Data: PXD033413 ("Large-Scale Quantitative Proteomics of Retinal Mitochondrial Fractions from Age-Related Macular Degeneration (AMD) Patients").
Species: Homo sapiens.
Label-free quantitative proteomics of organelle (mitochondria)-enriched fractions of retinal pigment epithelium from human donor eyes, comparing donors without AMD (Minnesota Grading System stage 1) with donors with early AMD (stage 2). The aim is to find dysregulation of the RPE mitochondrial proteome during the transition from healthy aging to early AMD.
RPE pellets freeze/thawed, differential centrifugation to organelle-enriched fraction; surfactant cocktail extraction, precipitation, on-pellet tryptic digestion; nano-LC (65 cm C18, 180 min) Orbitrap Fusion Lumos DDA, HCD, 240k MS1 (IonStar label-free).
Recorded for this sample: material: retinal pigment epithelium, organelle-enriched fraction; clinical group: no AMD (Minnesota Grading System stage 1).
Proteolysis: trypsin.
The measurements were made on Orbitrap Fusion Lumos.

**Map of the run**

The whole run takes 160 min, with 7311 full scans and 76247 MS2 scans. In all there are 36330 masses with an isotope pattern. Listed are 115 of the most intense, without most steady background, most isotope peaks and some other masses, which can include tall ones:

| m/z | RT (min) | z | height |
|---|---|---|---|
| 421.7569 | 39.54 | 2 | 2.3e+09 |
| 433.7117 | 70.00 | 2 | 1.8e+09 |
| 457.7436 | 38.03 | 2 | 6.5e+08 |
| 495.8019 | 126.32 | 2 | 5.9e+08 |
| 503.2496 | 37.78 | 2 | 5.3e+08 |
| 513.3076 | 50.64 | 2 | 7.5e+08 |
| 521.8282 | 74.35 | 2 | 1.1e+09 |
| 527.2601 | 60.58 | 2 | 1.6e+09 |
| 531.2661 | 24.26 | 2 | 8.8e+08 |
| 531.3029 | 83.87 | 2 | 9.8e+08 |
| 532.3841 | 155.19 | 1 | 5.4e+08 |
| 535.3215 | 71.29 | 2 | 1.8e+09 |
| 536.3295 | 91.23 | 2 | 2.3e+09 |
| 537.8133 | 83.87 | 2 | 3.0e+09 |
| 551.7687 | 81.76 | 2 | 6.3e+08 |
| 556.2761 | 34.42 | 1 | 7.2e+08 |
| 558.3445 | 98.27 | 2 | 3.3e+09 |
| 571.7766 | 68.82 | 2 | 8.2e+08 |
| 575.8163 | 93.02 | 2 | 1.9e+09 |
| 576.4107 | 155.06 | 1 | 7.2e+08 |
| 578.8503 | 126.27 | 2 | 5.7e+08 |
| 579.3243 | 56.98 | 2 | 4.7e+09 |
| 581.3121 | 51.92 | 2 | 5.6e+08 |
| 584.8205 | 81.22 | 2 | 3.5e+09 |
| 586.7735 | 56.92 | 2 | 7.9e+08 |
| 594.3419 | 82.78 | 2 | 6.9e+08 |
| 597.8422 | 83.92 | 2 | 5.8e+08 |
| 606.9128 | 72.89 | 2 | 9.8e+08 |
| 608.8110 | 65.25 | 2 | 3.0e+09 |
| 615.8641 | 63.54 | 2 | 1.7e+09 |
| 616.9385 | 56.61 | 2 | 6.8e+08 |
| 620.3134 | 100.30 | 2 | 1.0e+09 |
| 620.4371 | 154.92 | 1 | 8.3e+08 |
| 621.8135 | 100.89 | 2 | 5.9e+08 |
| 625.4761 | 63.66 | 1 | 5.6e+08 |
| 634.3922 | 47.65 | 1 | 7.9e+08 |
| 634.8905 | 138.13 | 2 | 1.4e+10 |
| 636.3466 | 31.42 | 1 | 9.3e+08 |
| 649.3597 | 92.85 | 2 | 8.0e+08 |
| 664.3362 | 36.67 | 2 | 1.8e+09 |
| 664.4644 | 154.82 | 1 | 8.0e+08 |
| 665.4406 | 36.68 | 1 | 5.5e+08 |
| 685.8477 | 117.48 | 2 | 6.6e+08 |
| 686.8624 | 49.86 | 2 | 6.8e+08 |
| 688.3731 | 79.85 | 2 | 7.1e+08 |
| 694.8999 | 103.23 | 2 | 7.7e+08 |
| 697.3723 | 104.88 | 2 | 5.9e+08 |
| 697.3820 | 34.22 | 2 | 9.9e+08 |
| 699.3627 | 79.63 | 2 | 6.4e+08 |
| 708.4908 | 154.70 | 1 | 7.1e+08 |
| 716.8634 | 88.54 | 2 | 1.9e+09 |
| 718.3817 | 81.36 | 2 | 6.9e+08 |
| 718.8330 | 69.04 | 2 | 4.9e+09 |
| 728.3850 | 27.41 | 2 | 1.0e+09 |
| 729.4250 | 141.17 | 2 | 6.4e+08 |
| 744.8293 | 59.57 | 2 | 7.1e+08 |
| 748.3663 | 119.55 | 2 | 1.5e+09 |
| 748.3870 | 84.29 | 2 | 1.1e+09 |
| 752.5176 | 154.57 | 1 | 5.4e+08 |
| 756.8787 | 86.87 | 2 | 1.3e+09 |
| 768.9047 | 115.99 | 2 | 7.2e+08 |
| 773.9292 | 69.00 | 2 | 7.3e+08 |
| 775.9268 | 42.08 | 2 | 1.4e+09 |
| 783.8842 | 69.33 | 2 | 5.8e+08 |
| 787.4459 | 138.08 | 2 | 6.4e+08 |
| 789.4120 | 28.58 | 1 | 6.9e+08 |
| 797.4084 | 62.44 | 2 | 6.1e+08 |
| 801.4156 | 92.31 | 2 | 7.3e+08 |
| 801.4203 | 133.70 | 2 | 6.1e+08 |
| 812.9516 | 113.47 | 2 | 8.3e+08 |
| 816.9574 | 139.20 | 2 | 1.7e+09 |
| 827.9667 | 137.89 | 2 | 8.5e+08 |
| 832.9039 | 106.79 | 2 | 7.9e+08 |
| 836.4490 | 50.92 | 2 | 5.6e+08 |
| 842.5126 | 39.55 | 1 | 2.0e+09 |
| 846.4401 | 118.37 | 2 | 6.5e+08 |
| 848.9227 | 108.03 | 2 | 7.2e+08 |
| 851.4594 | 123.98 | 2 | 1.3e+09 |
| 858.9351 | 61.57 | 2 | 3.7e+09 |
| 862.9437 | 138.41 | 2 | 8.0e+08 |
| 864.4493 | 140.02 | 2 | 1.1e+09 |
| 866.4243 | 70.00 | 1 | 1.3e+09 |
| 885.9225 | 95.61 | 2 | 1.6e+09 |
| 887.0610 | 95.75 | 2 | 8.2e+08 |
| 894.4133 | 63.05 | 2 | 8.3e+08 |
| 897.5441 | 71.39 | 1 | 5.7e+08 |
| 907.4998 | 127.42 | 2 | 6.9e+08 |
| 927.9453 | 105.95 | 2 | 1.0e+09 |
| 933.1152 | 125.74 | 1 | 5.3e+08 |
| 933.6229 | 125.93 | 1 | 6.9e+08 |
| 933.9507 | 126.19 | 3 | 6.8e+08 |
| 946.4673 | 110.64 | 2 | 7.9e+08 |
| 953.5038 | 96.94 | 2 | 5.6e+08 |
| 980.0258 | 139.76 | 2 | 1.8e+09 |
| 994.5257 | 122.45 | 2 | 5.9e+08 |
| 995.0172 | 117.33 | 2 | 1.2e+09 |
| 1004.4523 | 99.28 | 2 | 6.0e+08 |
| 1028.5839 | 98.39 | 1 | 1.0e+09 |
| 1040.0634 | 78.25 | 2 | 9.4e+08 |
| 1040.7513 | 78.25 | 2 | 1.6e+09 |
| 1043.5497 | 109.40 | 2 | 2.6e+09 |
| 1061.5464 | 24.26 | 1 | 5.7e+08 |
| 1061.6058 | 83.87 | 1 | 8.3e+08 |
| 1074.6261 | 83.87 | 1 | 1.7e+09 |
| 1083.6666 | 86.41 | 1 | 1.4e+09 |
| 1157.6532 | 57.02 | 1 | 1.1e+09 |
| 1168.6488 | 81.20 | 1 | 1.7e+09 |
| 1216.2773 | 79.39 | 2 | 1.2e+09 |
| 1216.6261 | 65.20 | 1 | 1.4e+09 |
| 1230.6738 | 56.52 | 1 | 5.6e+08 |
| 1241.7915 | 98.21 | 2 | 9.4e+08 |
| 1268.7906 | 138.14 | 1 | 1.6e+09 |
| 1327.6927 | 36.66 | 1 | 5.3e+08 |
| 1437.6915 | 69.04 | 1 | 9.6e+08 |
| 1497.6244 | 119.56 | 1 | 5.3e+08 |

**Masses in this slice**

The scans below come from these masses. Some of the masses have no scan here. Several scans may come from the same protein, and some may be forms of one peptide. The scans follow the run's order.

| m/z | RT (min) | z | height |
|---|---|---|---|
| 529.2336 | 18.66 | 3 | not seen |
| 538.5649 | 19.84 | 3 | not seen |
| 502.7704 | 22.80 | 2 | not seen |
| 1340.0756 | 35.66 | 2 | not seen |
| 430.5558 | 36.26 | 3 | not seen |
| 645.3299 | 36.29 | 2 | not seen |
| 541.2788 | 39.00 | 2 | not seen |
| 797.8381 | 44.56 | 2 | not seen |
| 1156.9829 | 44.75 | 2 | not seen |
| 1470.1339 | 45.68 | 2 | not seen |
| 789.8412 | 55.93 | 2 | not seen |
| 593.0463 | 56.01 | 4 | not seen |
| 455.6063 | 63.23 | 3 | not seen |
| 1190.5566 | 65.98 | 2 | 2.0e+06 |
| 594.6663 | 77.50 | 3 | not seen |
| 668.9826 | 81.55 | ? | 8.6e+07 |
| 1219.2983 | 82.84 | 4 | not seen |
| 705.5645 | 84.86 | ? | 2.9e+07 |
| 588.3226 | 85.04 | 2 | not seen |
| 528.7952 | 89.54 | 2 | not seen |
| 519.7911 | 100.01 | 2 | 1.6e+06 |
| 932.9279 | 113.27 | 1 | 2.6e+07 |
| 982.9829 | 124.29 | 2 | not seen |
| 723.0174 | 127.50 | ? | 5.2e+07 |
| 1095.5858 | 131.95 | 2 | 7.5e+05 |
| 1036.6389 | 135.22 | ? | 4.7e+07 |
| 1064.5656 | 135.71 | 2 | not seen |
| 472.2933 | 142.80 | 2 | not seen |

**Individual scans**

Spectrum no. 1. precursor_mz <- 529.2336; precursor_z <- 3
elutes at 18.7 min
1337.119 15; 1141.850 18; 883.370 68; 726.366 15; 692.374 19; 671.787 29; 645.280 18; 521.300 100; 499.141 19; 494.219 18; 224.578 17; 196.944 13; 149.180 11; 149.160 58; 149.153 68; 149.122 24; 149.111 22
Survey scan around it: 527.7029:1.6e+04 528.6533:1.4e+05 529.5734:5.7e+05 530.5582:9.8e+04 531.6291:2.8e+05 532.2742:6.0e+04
Putative peptide: DKSDEKPSYC(+57.02)NSR (about even, 60%)
Ions assigned:
671.787: y11^2
883.370: y7

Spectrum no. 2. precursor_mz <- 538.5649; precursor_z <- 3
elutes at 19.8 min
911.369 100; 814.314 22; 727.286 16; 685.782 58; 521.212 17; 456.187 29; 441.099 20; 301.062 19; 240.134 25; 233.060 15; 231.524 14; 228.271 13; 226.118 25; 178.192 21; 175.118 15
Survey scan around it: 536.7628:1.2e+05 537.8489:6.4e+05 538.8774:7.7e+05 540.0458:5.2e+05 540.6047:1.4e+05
Putative peptide: DKSDEKPSYC(+57.02)NS(+27.99)R (less likely, 35%)
Ions assigned:
175.118: y1
226.118: b2-H2O
456.187: y7^2
685.782: y11^2
727.286: y5
814.314: y6
911.369: y7

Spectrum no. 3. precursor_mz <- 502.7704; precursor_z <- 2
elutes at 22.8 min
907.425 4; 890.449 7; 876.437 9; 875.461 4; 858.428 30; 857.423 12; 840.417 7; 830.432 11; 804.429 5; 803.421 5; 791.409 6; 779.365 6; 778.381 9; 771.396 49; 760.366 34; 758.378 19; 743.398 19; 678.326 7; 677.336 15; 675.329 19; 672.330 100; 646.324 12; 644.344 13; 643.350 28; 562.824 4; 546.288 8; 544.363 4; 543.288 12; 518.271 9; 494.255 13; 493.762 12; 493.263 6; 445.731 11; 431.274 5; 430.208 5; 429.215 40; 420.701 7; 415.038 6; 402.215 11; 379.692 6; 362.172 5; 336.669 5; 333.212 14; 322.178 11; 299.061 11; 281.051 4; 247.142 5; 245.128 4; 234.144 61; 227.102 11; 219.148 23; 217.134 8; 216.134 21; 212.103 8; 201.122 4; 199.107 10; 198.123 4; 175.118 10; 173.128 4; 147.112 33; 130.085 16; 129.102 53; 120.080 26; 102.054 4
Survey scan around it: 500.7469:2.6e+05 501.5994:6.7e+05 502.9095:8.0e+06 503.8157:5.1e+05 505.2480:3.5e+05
Putative peptide: GRDTIEVSK (almost certain, 99%)
Ions assigned:
102.054: imm(E)
129.102: y1-H2O
130.085: y1-NH3
147.112: y1
216.134: y2-H2O
234.144: y2
333.212: y3
336.669: b6^2
430.208: b4
493.762: precursor-H2O^2
494.255: precursor-NH3^2
543.288: b5
672.330: b6
743.398: a7
771.396: b7
791.409: y7
830.432: a8
840.417: b8-H2O
858.428: b8
Likely also present: LSKEEIER (2+), giving y1 175.118, b2 201.122, y4 546.288, y5 675.329, y6 803.421, y7 890.449

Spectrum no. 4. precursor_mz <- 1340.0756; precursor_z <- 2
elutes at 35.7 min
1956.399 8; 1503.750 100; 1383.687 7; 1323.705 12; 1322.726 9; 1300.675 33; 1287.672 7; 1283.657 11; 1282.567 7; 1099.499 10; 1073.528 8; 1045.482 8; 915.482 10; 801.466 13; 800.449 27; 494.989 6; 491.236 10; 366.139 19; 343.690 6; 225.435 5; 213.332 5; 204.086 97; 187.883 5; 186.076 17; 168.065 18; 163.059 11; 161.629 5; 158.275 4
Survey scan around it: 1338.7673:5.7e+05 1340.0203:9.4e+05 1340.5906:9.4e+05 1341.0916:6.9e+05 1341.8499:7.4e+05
Putative peptide: LN(+1378.48)GTDPIVAADSK (highly likely, 90%)
Ions assigned:
168.065: HexNAc-2H2O
186.076: HexNAc-H2O
204.086: HexNAc
343.690: y7-NH3^2
366.139: HexHexNAc
491.236: y5
800.449: y8
915.482: y9
1073.528: y11
1300.675: Y0
1503.750: Y1

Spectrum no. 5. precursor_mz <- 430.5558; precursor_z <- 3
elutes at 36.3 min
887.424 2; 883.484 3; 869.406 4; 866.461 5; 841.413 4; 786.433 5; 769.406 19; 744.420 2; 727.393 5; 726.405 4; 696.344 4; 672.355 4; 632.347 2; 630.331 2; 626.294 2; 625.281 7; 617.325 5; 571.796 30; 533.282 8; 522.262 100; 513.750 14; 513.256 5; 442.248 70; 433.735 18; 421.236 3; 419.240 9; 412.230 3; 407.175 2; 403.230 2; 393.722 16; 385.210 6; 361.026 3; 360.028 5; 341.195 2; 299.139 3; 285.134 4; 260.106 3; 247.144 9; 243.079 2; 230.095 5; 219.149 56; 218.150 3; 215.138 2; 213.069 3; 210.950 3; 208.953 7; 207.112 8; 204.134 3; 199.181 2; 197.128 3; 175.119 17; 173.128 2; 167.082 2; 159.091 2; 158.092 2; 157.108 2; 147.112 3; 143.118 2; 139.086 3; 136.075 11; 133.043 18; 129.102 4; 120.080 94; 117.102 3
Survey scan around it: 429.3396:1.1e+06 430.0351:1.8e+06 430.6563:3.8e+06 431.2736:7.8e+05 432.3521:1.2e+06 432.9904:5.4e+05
Putative peptide: FVC(+57.02)PPNRPFR (almost certain, 99%)
Ions assigned:
120.080: imm(F)
133.043: imm(C(cam))
157.108: y1-H2O
158.092: y1-NH3
175.119: y1
219.149: a2
247.144: b2
260.106: int(VC(+57.02))
385.210: y6-NH3^2
393.722: y6^2
407.175: b3
419.240: y3
433.735: y7-NH3^2
442.248: y7^2
513.750: y8-NH3^2
522.262: y8^2
571.796: y9^2
672.355: y5-NH3
769.406: y6-NH3
786.433: y6
866.461: y7-NH3
883.484: y7

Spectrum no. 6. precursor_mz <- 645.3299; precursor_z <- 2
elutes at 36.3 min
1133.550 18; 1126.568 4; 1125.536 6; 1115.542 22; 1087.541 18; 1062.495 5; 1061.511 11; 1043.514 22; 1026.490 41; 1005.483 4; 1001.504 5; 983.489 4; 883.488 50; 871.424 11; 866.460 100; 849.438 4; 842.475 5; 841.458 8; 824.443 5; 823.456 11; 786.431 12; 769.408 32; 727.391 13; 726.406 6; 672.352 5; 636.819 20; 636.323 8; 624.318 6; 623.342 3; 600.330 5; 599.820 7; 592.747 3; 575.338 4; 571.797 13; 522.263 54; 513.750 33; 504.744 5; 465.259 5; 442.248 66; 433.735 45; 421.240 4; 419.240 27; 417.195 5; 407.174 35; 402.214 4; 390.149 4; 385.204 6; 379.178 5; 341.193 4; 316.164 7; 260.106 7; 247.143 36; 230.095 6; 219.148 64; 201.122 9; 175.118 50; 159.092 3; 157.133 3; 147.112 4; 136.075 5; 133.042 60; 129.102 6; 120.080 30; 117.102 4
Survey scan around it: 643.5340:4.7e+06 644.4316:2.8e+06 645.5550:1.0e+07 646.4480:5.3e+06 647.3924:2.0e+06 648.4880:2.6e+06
Same neutral mass as scan 5, at another charge and at about the same time. Shared peaks include scan 5's b3, y1, y3, y6, y7, y7^2, y8^2 and y9^2.
Putative peptide: FVC(+57.02)PPNRPFR (almost certain, 99%)
Ions assigned:
120.080: imm(F)
133.042: imm(C(cam))
175.118: y1
219.148: a2
247.143: b2
260.106: int(VC(+57.02))
379.178: a3
385.204: y6-NH3^2
402.214: y3-NH3
407.174: b3
419.240: y3
433.735: y7-NH3^2
442.248: y7^2
465.259: int(PPNR)
513.750: y8-NH3^2
522.263: y8^2
571.797: y9^2
575.338: y4
636.323: precursor-H2O^2
636.819: precursor-NH3^2
672.352: y5-NH3
769.408: y6-NH3
786.431: y6
866.460: y7-NH3
871.424: b7
883.488: y7
1026.490: y8-NH3
1043.514: y8
1087.541: a9
1115.542: b9

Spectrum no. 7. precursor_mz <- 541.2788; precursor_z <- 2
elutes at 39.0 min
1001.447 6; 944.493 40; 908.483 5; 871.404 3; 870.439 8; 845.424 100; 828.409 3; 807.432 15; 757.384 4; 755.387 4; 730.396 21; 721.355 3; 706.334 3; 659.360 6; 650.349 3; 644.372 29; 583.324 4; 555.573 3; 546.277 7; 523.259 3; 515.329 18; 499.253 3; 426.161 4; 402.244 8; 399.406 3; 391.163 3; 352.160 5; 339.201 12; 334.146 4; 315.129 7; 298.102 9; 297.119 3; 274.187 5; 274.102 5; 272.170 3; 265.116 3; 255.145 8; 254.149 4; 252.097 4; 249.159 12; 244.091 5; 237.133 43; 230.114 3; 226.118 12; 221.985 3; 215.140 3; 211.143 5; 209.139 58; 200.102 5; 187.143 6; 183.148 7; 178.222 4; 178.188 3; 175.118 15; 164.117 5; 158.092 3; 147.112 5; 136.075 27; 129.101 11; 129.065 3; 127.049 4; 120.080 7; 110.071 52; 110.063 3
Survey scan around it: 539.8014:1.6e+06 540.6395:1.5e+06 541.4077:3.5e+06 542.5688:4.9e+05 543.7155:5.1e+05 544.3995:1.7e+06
Putative peptide: HVDALNAWR (almost certain, 99%)
Ions assigned:
110.071: imm(H)
158.092: y1-NH3
175.118: y1
209.139: a2
237.133: b2
334.146: b3-H2O
352.160: b3
546.277: y4
659.360: y5
721.355: b7
730.396: y6
845.424: y7
944.493: y8
Likely also present: GDTYELQVR (2+), giving b3 274.102, y2 274.187, y3 402.244, y4 515.329, y5 644.372, y6 807.432, y7 908.483

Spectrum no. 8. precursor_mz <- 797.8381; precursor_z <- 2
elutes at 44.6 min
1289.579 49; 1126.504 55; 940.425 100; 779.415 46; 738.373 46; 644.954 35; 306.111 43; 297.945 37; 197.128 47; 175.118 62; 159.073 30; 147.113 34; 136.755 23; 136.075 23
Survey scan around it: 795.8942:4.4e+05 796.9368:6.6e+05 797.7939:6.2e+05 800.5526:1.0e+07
Putative peptide: GTM(+15.99)YWSDWGNHPK (highly likely, 90%)
Ions assigned:
136.075: imm(Y)
147.113: y1
306.111: b3
738.373: y6
940.425: y8
1126.504: y9
1289.579: y10

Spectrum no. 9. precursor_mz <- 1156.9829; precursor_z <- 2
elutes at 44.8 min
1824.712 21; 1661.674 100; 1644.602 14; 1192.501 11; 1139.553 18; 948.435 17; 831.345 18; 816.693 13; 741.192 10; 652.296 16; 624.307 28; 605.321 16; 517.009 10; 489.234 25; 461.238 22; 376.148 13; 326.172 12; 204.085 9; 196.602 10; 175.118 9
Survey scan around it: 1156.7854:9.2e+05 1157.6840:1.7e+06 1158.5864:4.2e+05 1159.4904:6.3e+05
Putative peptide: YPDLYPQEDEDEEEEREK (highly likely, 90%)
Ions assigned:
326.172: int(PDL)
376.148: b3
461.238: a4
489.234: b4
652.296: b5
831.345: y13^2
948.435: y7
1192.501: y9
1661.674: y13
1824.712: y14

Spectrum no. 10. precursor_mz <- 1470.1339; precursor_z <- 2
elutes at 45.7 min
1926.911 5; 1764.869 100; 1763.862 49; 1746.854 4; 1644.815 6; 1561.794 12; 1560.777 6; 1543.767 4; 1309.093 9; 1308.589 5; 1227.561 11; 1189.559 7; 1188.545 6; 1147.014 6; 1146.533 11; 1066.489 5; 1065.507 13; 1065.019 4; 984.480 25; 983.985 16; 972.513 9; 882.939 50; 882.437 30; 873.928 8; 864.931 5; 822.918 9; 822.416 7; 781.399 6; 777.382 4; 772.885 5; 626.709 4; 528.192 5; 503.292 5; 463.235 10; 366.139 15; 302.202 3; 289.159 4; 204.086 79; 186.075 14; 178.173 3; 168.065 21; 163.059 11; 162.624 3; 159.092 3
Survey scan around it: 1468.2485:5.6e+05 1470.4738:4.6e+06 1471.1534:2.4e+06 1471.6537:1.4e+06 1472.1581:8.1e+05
Putative peptide: LYWISSGN(+1378.48)HTINR (highly likely, 90%)
Ions assigned:
159.092: imm(W)
168.065: HexNAc-2H2O
186.075: HexNAc-H2O
204.086: HexNAc
289.159: y2
366.139: HexHexNAc
463.235: b3
503.292: y4
528.192: Hex2HexNAc
882.437: Y1^2
882.939: Y1^2 M+1
983.985: Y2^2
984.480: Y2^2 M+1
1065.019: Y3^2
1560.777: Y0
1763.862: Y1
1764.869: Y1 M+1

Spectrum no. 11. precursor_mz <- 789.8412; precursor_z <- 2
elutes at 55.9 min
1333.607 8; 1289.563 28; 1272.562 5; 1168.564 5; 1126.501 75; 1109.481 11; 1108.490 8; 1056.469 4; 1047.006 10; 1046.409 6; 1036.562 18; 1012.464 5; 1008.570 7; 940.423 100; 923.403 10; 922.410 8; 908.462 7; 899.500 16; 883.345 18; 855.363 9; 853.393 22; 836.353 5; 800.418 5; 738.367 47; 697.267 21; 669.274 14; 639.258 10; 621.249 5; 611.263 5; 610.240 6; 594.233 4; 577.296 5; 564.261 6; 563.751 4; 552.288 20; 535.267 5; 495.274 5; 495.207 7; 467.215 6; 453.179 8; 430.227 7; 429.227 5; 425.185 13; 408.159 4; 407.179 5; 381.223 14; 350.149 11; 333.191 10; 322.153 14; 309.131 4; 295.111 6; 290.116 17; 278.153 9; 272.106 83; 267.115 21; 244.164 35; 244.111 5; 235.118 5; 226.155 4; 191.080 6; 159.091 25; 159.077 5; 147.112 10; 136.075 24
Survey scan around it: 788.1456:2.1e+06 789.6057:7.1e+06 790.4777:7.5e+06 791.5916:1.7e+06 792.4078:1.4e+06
Relative to scan 8, the neutral mass is about 15.99 Da lighter. Recurring here: that scan's y1, y6, y8, y9 and y10. Shifted by that mass: that scan's b3 to 290.116.
Putative peptide: GTMYWSDWGNHPK (almost certain, 99%)
Ions assigned:
136.075: imm(Y)
147.112: y1
159.077: b2
159.091: imm(W)
226.155: y2-H2O
235.118: int(HP)
244.164: y2
267.115: int(MY-CO)
272.106: b3-H2O
290.116: b3
295.111: int(MY)
309.131: int(GNH)
322.153: int(YW-CO)
350.149: int(YW)
381.223: y3
425.185: a4
453.179: b4
495.207: int(WGNH)
552.288: y5
563.751: y9^2
611.263: a5
621.249: b5-H2O
639.258: b5
738.367: y6
853.393: y7
922.410: y8-H2O
923.403: y8-NH3
940.423: y8
1108.490: y9-H2O
1109.481: y9-NH3
1126.501: y9
1289.563: y10

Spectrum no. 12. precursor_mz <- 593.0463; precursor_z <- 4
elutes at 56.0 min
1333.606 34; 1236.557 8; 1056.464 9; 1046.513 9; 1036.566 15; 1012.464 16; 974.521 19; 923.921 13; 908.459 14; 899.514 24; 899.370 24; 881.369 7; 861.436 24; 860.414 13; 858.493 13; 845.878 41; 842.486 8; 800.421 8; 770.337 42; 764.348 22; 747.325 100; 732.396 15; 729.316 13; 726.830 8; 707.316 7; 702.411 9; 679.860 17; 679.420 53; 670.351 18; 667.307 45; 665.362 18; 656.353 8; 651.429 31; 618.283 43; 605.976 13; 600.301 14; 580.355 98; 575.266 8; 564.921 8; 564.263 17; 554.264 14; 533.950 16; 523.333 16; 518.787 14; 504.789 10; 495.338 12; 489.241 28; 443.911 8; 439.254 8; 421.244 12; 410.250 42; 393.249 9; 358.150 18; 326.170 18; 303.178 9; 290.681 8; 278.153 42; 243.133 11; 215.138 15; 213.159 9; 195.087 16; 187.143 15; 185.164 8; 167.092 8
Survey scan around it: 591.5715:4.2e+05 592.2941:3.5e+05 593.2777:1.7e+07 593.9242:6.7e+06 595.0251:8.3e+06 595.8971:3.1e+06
Putative peptide: RPVGIGVYGHPSHLESEFEMK (almost certain, 99%)
Ions assigned:
167.092: int(GH-CO)
195.087: int(GH)
215.138: int(LE-CO)
243.133: int(LE)
278.153: y2
290.681: b6^2
358.150: int(YGH)
410.250: b4
495.338: a5
518.787: b10^2
523.333: b5
533.950: b15^3
554.264: y4
575.266: y9^2
580.355: b6
605.976: b17^3
651.429: a7
667.307: y11^2
670.351: b13-H2O^2
679.420: b7
726.830: y12-H2O^2
764.348: y13^2
770.337: y6
800.421: b15^2
842.486: b8
845.878: y14^2
881.369: y7-H2O
899.514: b9
908.459: b17^2
923.921: y16^2
1012.464: y8
1036.566: b10
1046.513: b19^2
1236.557: y10
1333.606: y11

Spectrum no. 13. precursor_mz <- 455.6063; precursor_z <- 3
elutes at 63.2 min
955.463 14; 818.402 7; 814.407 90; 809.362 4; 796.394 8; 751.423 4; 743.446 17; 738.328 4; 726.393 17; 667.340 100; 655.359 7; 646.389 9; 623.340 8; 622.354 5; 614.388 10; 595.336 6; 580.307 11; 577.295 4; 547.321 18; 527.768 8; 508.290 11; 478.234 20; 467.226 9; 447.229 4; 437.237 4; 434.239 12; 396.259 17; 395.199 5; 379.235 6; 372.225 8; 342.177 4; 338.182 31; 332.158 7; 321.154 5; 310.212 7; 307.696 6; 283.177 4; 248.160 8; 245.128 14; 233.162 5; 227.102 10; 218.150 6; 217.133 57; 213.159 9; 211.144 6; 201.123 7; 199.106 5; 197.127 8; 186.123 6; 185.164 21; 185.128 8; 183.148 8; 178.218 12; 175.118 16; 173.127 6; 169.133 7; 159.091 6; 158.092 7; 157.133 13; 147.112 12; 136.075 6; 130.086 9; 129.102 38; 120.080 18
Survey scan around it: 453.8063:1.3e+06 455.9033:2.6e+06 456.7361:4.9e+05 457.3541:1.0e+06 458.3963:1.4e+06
Putative peptide: C(+39.99)RLPLKPSLVAK (less likely, 35%)
Ions assigned:
129.102: y1-H2O
130.086: y1-NH3
147.112: y1
201.123: y2-NH3
218.150: y2
307.696: y6^2
595.336: a5
614.388: y6
623.340: b5
751.423: b6

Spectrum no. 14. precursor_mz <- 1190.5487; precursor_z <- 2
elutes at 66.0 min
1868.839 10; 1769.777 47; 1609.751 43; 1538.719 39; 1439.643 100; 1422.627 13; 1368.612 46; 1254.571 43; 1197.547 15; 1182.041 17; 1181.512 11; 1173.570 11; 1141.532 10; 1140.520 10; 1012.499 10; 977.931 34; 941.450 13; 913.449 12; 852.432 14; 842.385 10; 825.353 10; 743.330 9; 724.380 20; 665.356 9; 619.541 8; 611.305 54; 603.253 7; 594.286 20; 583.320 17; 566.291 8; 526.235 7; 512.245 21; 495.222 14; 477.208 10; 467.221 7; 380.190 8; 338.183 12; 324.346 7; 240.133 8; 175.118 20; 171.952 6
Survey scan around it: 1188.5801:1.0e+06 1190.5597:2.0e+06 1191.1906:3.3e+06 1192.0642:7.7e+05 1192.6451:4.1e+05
Putative peptide: (-17.03)-QKGTNVC(+57.02)AVANGGC(+57.02)QQLC(+57.02)LYR (almost certain, 99%)
Ions assigned:
175.118: y1
240.133: b2
338.183: y2
380.190: b4-H2O
495.222: b5-NH3
512.245: b5
583.320: a6
594.286: b6-NH3
611.305: b6
724.380: y5
825.353: b8-NH3
842.385: b8
852.432: y6
913.449: a9
941.450: b9
1012.499: b10
1140.520: y8
1141.532: y8 M+1
1182.041: precursor-NH3^2
1197.547: y9
1254.571: y10
1368.612: y11
1422.627: y12-NH3
1439.643: y12
1538.719: y13
1609.751: y14
1769.777: b17
1868.839: y16

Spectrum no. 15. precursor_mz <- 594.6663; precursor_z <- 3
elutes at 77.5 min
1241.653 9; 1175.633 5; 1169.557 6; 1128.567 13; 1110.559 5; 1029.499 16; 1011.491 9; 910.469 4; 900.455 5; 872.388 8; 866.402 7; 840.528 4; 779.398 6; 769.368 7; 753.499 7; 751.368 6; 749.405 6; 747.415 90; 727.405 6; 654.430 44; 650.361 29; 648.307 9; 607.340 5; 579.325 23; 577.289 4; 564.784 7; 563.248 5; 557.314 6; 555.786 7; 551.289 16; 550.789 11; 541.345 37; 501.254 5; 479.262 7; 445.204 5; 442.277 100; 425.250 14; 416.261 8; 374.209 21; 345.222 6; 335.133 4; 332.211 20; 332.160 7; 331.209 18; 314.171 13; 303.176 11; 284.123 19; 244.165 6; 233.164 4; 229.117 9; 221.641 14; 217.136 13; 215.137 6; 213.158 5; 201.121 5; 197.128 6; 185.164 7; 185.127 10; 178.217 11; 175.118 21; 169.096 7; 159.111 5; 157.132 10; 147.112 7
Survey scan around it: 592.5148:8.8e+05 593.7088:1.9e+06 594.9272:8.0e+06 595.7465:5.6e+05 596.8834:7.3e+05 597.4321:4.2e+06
Putative peptide: IDLHKGDYSVLVPGLR (almost certain, 99%)
Ions assigned:
175.118: y1
185.164: int(VL-CO)
197.128: int(VP)
201.121: a2
213.158: int(VL)
221.641: y4^2
229.117: b2
345.222: y3
425.250: y4-NH3
442.277: y4
479.262: b4
541.345: y5
555.786: b10-H2O^2
564.784: b10^2
579.325: y11-H2O^2
654.430: y6
753.499: y7
779.398: b7
840.528: y8
1011.491: b9-H2O
1029.499: b9
1110.559: b10-H2O
1128.567: b10
1175.633: y11
1241.653: b11

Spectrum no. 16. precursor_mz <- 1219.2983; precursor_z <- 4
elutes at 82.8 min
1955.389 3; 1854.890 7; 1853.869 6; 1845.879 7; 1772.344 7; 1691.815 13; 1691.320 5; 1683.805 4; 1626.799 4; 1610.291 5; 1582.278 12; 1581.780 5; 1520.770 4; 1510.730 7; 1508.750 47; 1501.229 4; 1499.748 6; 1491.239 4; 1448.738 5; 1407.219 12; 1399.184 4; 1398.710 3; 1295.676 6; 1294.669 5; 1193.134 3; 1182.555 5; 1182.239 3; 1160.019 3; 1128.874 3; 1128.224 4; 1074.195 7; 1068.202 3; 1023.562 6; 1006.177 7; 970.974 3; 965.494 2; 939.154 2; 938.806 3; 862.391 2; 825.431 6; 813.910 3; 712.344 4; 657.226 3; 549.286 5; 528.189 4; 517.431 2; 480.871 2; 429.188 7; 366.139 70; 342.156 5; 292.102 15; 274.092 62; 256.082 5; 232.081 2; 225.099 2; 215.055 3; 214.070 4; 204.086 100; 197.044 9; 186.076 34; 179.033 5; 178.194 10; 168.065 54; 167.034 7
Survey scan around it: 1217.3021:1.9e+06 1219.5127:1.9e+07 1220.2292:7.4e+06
Putative peptide: FGHSPLVN(+2059.73)LTGGLSHASDVVLYHQHK isolated at M+1 (highly likely, 90%)
Ions assigned:
168.065: HexNAc-2H2O
186.076: HexNAc-H2O
204.086: HexNAc
225.099: int(HS)
274.092: NeuAc-H2O
292.102: NeuAc
342.156: b3
366.139: HexHexNAc
429.188: b4
528.189: Hex2HexNAc
549.286: y4
657.226: HexHexNAcNeuAc
712.344: y5
825.431: y6
1006.177: Y1^3
1023.562: y8
1193.134: y22^2
1407.219: Y0^2
1499.748: b15-H2O
1508.750: Y1^2
1520.770: y13
1581.780: Y1+Fuc^2
1582.278: Y1+Fuc^2 M+1
1610.291: Y2^2
1691.320: Y3^2
1691.815: Y3^2 M+1
1772.344: Y4^2

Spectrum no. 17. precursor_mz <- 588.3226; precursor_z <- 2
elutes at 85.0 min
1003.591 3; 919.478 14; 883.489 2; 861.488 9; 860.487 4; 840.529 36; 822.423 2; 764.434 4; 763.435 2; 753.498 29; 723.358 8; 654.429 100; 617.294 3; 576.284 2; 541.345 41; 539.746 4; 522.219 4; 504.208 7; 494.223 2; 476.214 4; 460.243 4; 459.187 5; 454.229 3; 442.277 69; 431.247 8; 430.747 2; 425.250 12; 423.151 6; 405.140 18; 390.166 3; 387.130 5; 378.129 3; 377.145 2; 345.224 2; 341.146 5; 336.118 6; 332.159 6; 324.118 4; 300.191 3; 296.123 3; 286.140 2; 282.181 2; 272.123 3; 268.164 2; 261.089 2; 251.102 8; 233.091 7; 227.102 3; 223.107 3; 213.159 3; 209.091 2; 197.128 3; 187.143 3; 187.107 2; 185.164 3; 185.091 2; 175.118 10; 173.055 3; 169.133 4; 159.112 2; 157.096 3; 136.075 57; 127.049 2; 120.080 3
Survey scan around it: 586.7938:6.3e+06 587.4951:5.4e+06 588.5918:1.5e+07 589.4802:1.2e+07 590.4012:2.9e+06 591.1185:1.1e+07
Compared with scan 15, the neutral mass is about 606.35 Da lighter. Shared peaks include scan 15's y1, y3, y4, y5, y6, y7 and y8. Moved by the same mass: that scan's b7 to 173.055 (b2 here), b9 to 423.151 (b4 here), b10 to 522.219 (b5 here).
Putative peptide: GDYSVLVPGLR (almost certain, 99%)
Ions assigned:
136.075: imm(Y)
159.112: int(SV-CO)
169.133: int(VP-CO)
173.055: b2
175.118: y1
185.164: int(VL-CO)
187.107: int(SV)
197.128: int(VP)
213.159: int(VL)
223.107: int(YS-CO)
233.091: int(YS-H2O)
251.102: int(YS)
268.164: int(PGL)
282.181: int(SVL-H2O)
300.191: int(SVL)
336.118: b3
345.224: y3
405.140: b4-H2O
423.151: b4
425.250: y4-NH3
442.277: y4
494.223: a5
504.208: b5-H2O
522.219: b5
541.345: y5
617.294: b6-H2O
654.429: y6
753.498: y7
840.529: y8
1003.591: y9

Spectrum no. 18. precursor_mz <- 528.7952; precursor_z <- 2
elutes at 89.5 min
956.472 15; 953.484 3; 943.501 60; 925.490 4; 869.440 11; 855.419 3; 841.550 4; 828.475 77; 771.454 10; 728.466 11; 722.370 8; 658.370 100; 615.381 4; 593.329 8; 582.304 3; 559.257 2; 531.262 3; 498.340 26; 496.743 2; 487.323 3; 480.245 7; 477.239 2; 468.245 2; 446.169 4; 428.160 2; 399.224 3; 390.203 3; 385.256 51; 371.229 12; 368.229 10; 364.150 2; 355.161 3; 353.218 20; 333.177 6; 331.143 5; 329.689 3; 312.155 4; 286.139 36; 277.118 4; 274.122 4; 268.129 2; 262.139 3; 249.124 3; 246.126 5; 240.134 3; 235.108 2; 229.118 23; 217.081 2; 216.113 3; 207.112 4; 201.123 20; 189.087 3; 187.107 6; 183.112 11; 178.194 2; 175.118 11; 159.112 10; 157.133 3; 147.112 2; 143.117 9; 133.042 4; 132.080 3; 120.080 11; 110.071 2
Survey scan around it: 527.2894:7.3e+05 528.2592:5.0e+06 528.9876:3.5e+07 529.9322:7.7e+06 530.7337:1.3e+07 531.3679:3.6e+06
Putative peptide: LDGLC(+57.02)IPLR (almost certain, 99%)
Ions assigned:
133.042: imm(C(cam))
175.118: y1
201.123: a2
229.118: b2
246.126: int(LC(+57.02)-CO)
268.129: b3-H2O
274.122: int(LC(+57.02))
286.139: b3
329.689: y5^2
331.143: int(GLC(+57.02))
368.229: y3-NH3
371.229: a4
385.256: y3
399.224: b4
446.169: int(DGLC(+57.02))
498.340: y4
531.262: a5
559.257: b5
658.370: y5
771.454: y6
828.475: y7
925.490: y8-H2O
943.501: y8
Likely also present: VSFELFADK (2+), giving y1 147.112, b2 187.107, y2 262.139, y3 333.177, y4 480.245, y5 593.329, y6 722.370, y7 869.440, y8 956.472

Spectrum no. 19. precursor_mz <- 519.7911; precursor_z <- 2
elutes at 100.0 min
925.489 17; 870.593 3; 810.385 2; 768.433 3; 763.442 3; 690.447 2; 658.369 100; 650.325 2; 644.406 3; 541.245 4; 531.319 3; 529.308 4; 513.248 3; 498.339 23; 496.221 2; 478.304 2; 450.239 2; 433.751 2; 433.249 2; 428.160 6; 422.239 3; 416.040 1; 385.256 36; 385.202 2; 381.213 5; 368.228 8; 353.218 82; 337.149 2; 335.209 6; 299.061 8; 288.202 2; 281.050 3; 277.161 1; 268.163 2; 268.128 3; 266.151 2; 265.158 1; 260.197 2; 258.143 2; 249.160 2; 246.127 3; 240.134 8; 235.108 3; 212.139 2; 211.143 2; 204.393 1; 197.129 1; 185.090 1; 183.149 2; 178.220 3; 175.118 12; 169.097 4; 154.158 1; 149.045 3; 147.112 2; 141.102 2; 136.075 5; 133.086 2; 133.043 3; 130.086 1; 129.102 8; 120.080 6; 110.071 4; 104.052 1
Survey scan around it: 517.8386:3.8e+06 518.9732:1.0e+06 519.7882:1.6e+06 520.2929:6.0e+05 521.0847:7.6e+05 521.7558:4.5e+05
Against scan 18, this peptide measures about 18.01 Da lighter. Recurring here: that scan's y1, y3, y4 and y5. Shifted by that mass: scan 18's b3 to 268.128, b4 to 381.213, b5 to 541.245, y8 to 925.489.
Putative peptide: LD(-18.01)GLC(+57.02)IPLR (highly likely, 85%)
Ions assigned:
133.043: imm(C(cam))
175.118: y1
183.149: int(IP-CO)
211.143: int(IP)
240.134: a3
268.128: b3
288.202: y2
353.218: a4
368.228: y3-NH3
381.213: b4
385.256: y3
428.160: int(D(-18.01)GLC(+57.02))
498.339: y4
513.248: a5
541.245: b5
658.369: y5
925.489: y8

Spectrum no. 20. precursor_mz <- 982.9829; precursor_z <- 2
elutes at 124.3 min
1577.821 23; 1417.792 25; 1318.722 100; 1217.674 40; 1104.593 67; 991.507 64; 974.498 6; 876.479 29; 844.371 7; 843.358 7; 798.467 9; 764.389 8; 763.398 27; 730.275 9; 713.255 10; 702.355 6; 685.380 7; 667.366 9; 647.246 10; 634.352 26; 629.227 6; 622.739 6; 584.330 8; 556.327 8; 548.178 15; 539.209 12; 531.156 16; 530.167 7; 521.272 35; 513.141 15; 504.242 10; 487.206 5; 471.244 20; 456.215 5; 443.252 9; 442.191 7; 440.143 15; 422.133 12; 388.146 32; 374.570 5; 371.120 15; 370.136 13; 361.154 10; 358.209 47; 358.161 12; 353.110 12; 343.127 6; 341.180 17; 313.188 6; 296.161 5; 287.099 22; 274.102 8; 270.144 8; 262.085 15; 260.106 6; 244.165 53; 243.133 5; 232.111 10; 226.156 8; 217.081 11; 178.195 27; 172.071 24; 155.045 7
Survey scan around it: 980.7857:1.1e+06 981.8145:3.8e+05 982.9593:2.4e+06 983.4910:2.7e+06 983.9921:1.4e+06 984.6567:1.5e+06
Putative peptide: NGDTC(+57.02)VTLLDLELYNPK (almost certain, 99%)
Ions assigned:
155.045: b2-NH3
172.071: b2
217.081: int(DT)
226.156: y2-H2O
232.111: int(C(+57.02)V-CO)
243.133: int(LE)
244.165: y2
260.106: int(C(+57.02)V)
262.085: int(TC(+57.02))
274.102: int(GDT)
287.099: b3
341.180: y3-NH3
358.161: int(DLE)
358.209: y3
361.154: int(TC(+57.02)V)
370.136: b4-H2O
371.120: b4-NH3
388.146: b4
443.252: int(TLLD)
471.244: int(LDLE)
504.242: y4-NH3
521.272: y4
530.167: b5-H2O
548.178: b5
634.352: y5
647.246: b6
730.275: b7-H2O
763.398: y6
843.358: b8-H2O
876.479: y7
991.507: y8
1104.593: y9
1217.674: y10
1318.722: y11
1417.792: y12
1577.821: y13

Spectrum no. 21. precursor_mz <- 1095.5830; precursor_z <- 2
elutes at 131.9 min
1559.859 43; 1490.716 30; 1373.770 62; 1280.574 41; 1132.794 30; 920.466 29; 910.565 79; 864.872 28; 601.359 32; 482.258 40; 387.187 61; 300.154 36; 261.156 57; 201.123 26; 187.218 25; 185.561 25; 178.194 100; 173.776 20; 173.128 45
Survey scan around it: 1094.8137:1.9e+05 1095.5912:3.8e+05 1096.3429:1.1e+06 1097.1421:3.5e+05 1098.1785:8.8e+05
Putative peptide: TVGEIMWGYKDPLVNLINK (highly likely, 90%)
Ions assigned:
173.128: a2
201.123: b2
261.156: y2
300.154: int(GEI)
387.187: b4
482.258: b5-H2O
601.359: y5
910.565: y8
1280.574: b11
1373.770: y12
1490.716: b13
1559.859: y13

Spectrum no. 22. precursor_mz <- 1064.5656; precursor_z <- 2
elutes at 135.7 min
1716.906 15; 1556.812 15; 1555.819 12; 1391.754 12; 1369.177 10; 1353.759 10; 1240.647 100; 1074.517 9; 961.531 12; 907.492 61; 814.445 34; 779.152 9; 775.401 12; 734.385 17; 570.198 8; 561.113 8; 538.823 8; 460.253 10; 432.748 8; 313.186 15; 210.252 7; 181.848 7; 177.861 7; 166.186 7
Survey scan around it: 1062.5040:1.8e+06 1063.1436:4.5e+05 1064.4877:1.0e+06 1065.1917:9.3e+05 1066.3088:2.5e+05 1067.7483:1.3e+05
Putative peptide: IAQFLSDIPETVPLS(+27.99)TVNR (less likely, 25%) or IAQFLSDIPETVPLST(+27.99)VNR (less likely, 10%)
The doubt is over which residue is modified.
Ions assigned for the leading candidate:
313.186: b3
460.253: b4
775.401: b7
814.445: y7
1240.647: y11
1353.759: y12
1555.819: y14
1556.812: y14 M+1

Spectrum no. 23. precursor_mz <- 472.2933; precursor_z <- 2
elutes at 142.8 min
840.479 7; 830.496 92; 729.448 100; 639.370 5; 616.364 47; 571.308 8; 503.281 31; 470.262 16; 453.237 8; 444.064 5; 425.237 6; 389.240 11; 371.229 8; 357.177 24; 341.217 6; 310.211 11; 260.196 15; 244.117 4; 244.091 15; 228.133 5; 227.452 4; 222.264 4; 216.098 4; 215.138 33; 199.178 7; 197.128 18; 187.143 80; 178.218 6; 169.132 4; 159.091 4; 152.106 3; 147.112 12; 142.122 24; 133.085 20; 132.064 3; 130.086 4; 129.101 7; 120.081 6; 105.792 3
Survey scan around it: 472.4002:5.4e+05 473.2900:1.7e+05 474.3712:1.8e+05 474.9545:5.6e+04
Putative peptide: ITLLNELK (almost certain, 99%)
Ions assigned:
129.101: y1-H2O
130.086: y1-NH3
147.112: y1
187.143: a2
197.128: b2-H2O
215.138: b2
216.098: int(NE-CO)
228.133: int(LN)
244.091: int(NE)
260.196: y2
310.211: b3-H2O
341.217: int(LLN)
357.177: int(LNE)
371.229: y3-H2O
389.240: y3
470.262: int(LLNE)
503.281: y4
616.364: y5
729.448: y6
830.496: y7

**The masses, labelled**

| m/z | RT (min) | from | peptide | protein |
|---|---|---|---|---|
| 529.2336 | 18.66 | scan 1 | DKSDEKPSYC(+57.02)NSR (uncertain) | LRP1, if the peptide is right |
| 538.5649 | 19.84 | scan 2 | DKSDEKPSYC(+57.02)NS(+27.99)R (only a guess) | LRP1, if the peptide is right |
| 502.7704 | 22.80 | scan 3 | GRDTIEVSK | LRP1 |
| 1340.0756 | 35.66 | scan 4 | LN(+1378.48)GTDPIVAADSK | LRP1 |
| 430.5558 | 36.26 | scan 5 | FVC(+57.02)PPNRPFR | LRP1 |
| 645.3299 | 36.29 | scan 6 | FVC(+57.02)PPNRPFR | LRP1 |
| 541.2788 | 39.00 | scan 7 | HVDALNAWR | TMTC4 |
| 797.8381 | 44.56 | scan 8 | GTM(+15.99)YWSDWGNHPK | LRP1 |
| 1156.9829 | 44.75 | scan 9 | YPDLYPQEDEDEEEEREK | CHCHD4 |
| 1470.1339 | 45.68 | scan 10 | LYWISSGN(+1378.48)HTINR | LRP1 |
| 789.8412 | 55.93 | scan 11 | GTMYWSDWGNHPK | LRP1 |
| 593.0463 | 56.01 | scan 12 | RPVGIGVYGHPSHLESEFEMK | C6orf120 |
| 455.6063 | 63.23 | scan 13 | C(+39.99)RLPLKPSLVAK (only a guess) | PIK3C2A, if the peptide is right |
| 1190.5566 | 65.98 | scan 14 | (-17.03)-QKGTNVC(+57.02)AVANGGC(+57.02)QQLC(+57.02)LYR | LRP1 |
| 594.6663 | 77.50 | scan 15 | IDLHKGDYSVLVPGLR | LRP1 |
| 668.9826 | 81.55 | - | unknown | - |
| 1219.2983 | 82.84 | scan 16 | FGHSPLVN(+2059.73)LTGGLSHASDVVLYHQHK isolated at M+1 | LRP1 |
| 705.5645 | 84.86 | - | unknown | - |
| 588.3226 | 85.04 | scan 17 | GDYSVLVPGLR | LRP1 |
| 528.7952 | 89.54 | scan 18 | LDGLC(+57.02)IPLR | LRP1 |
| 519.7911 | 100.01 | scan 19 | LD(-18.01)GLC(+57.02)IPLR | LRP1 |
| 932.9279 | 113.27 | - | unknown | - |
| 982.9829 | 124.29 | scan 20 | NGDTC(+57.02)VTLLDLELYNPK | LRP1 |
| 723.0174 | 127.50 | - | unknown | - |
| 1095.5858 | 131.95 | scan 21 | TVGEIMWGYKDPLVNLINK | SCARB1 |
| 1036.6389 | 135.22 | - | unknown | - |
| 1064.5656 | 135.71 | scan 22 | IAQFLSDIPETVPLS(+27.99)TVNR (only a guess) | ACAA1, if the peptide is right |
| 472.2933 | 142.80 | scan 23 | ITLLNELK | ACAA1 |

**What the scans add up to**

- Scans 3, 4, 5, 6, 8, 10, 11, 14, 15, 16, 17, 18, 19 and 20: 11 peptides of Prolow-density lipoprotein receptor-related protein 1 (LRP1, Q07954). These scans cover residues 310-326, 1071-1079, 1282-1297, 1756-1768, 2153-2173, 3122-3130, 3693-3702, 4013-4025, 4074-4086 and 4118-4143 of its 4544 residues. Scans 1 and 2 may belong here too.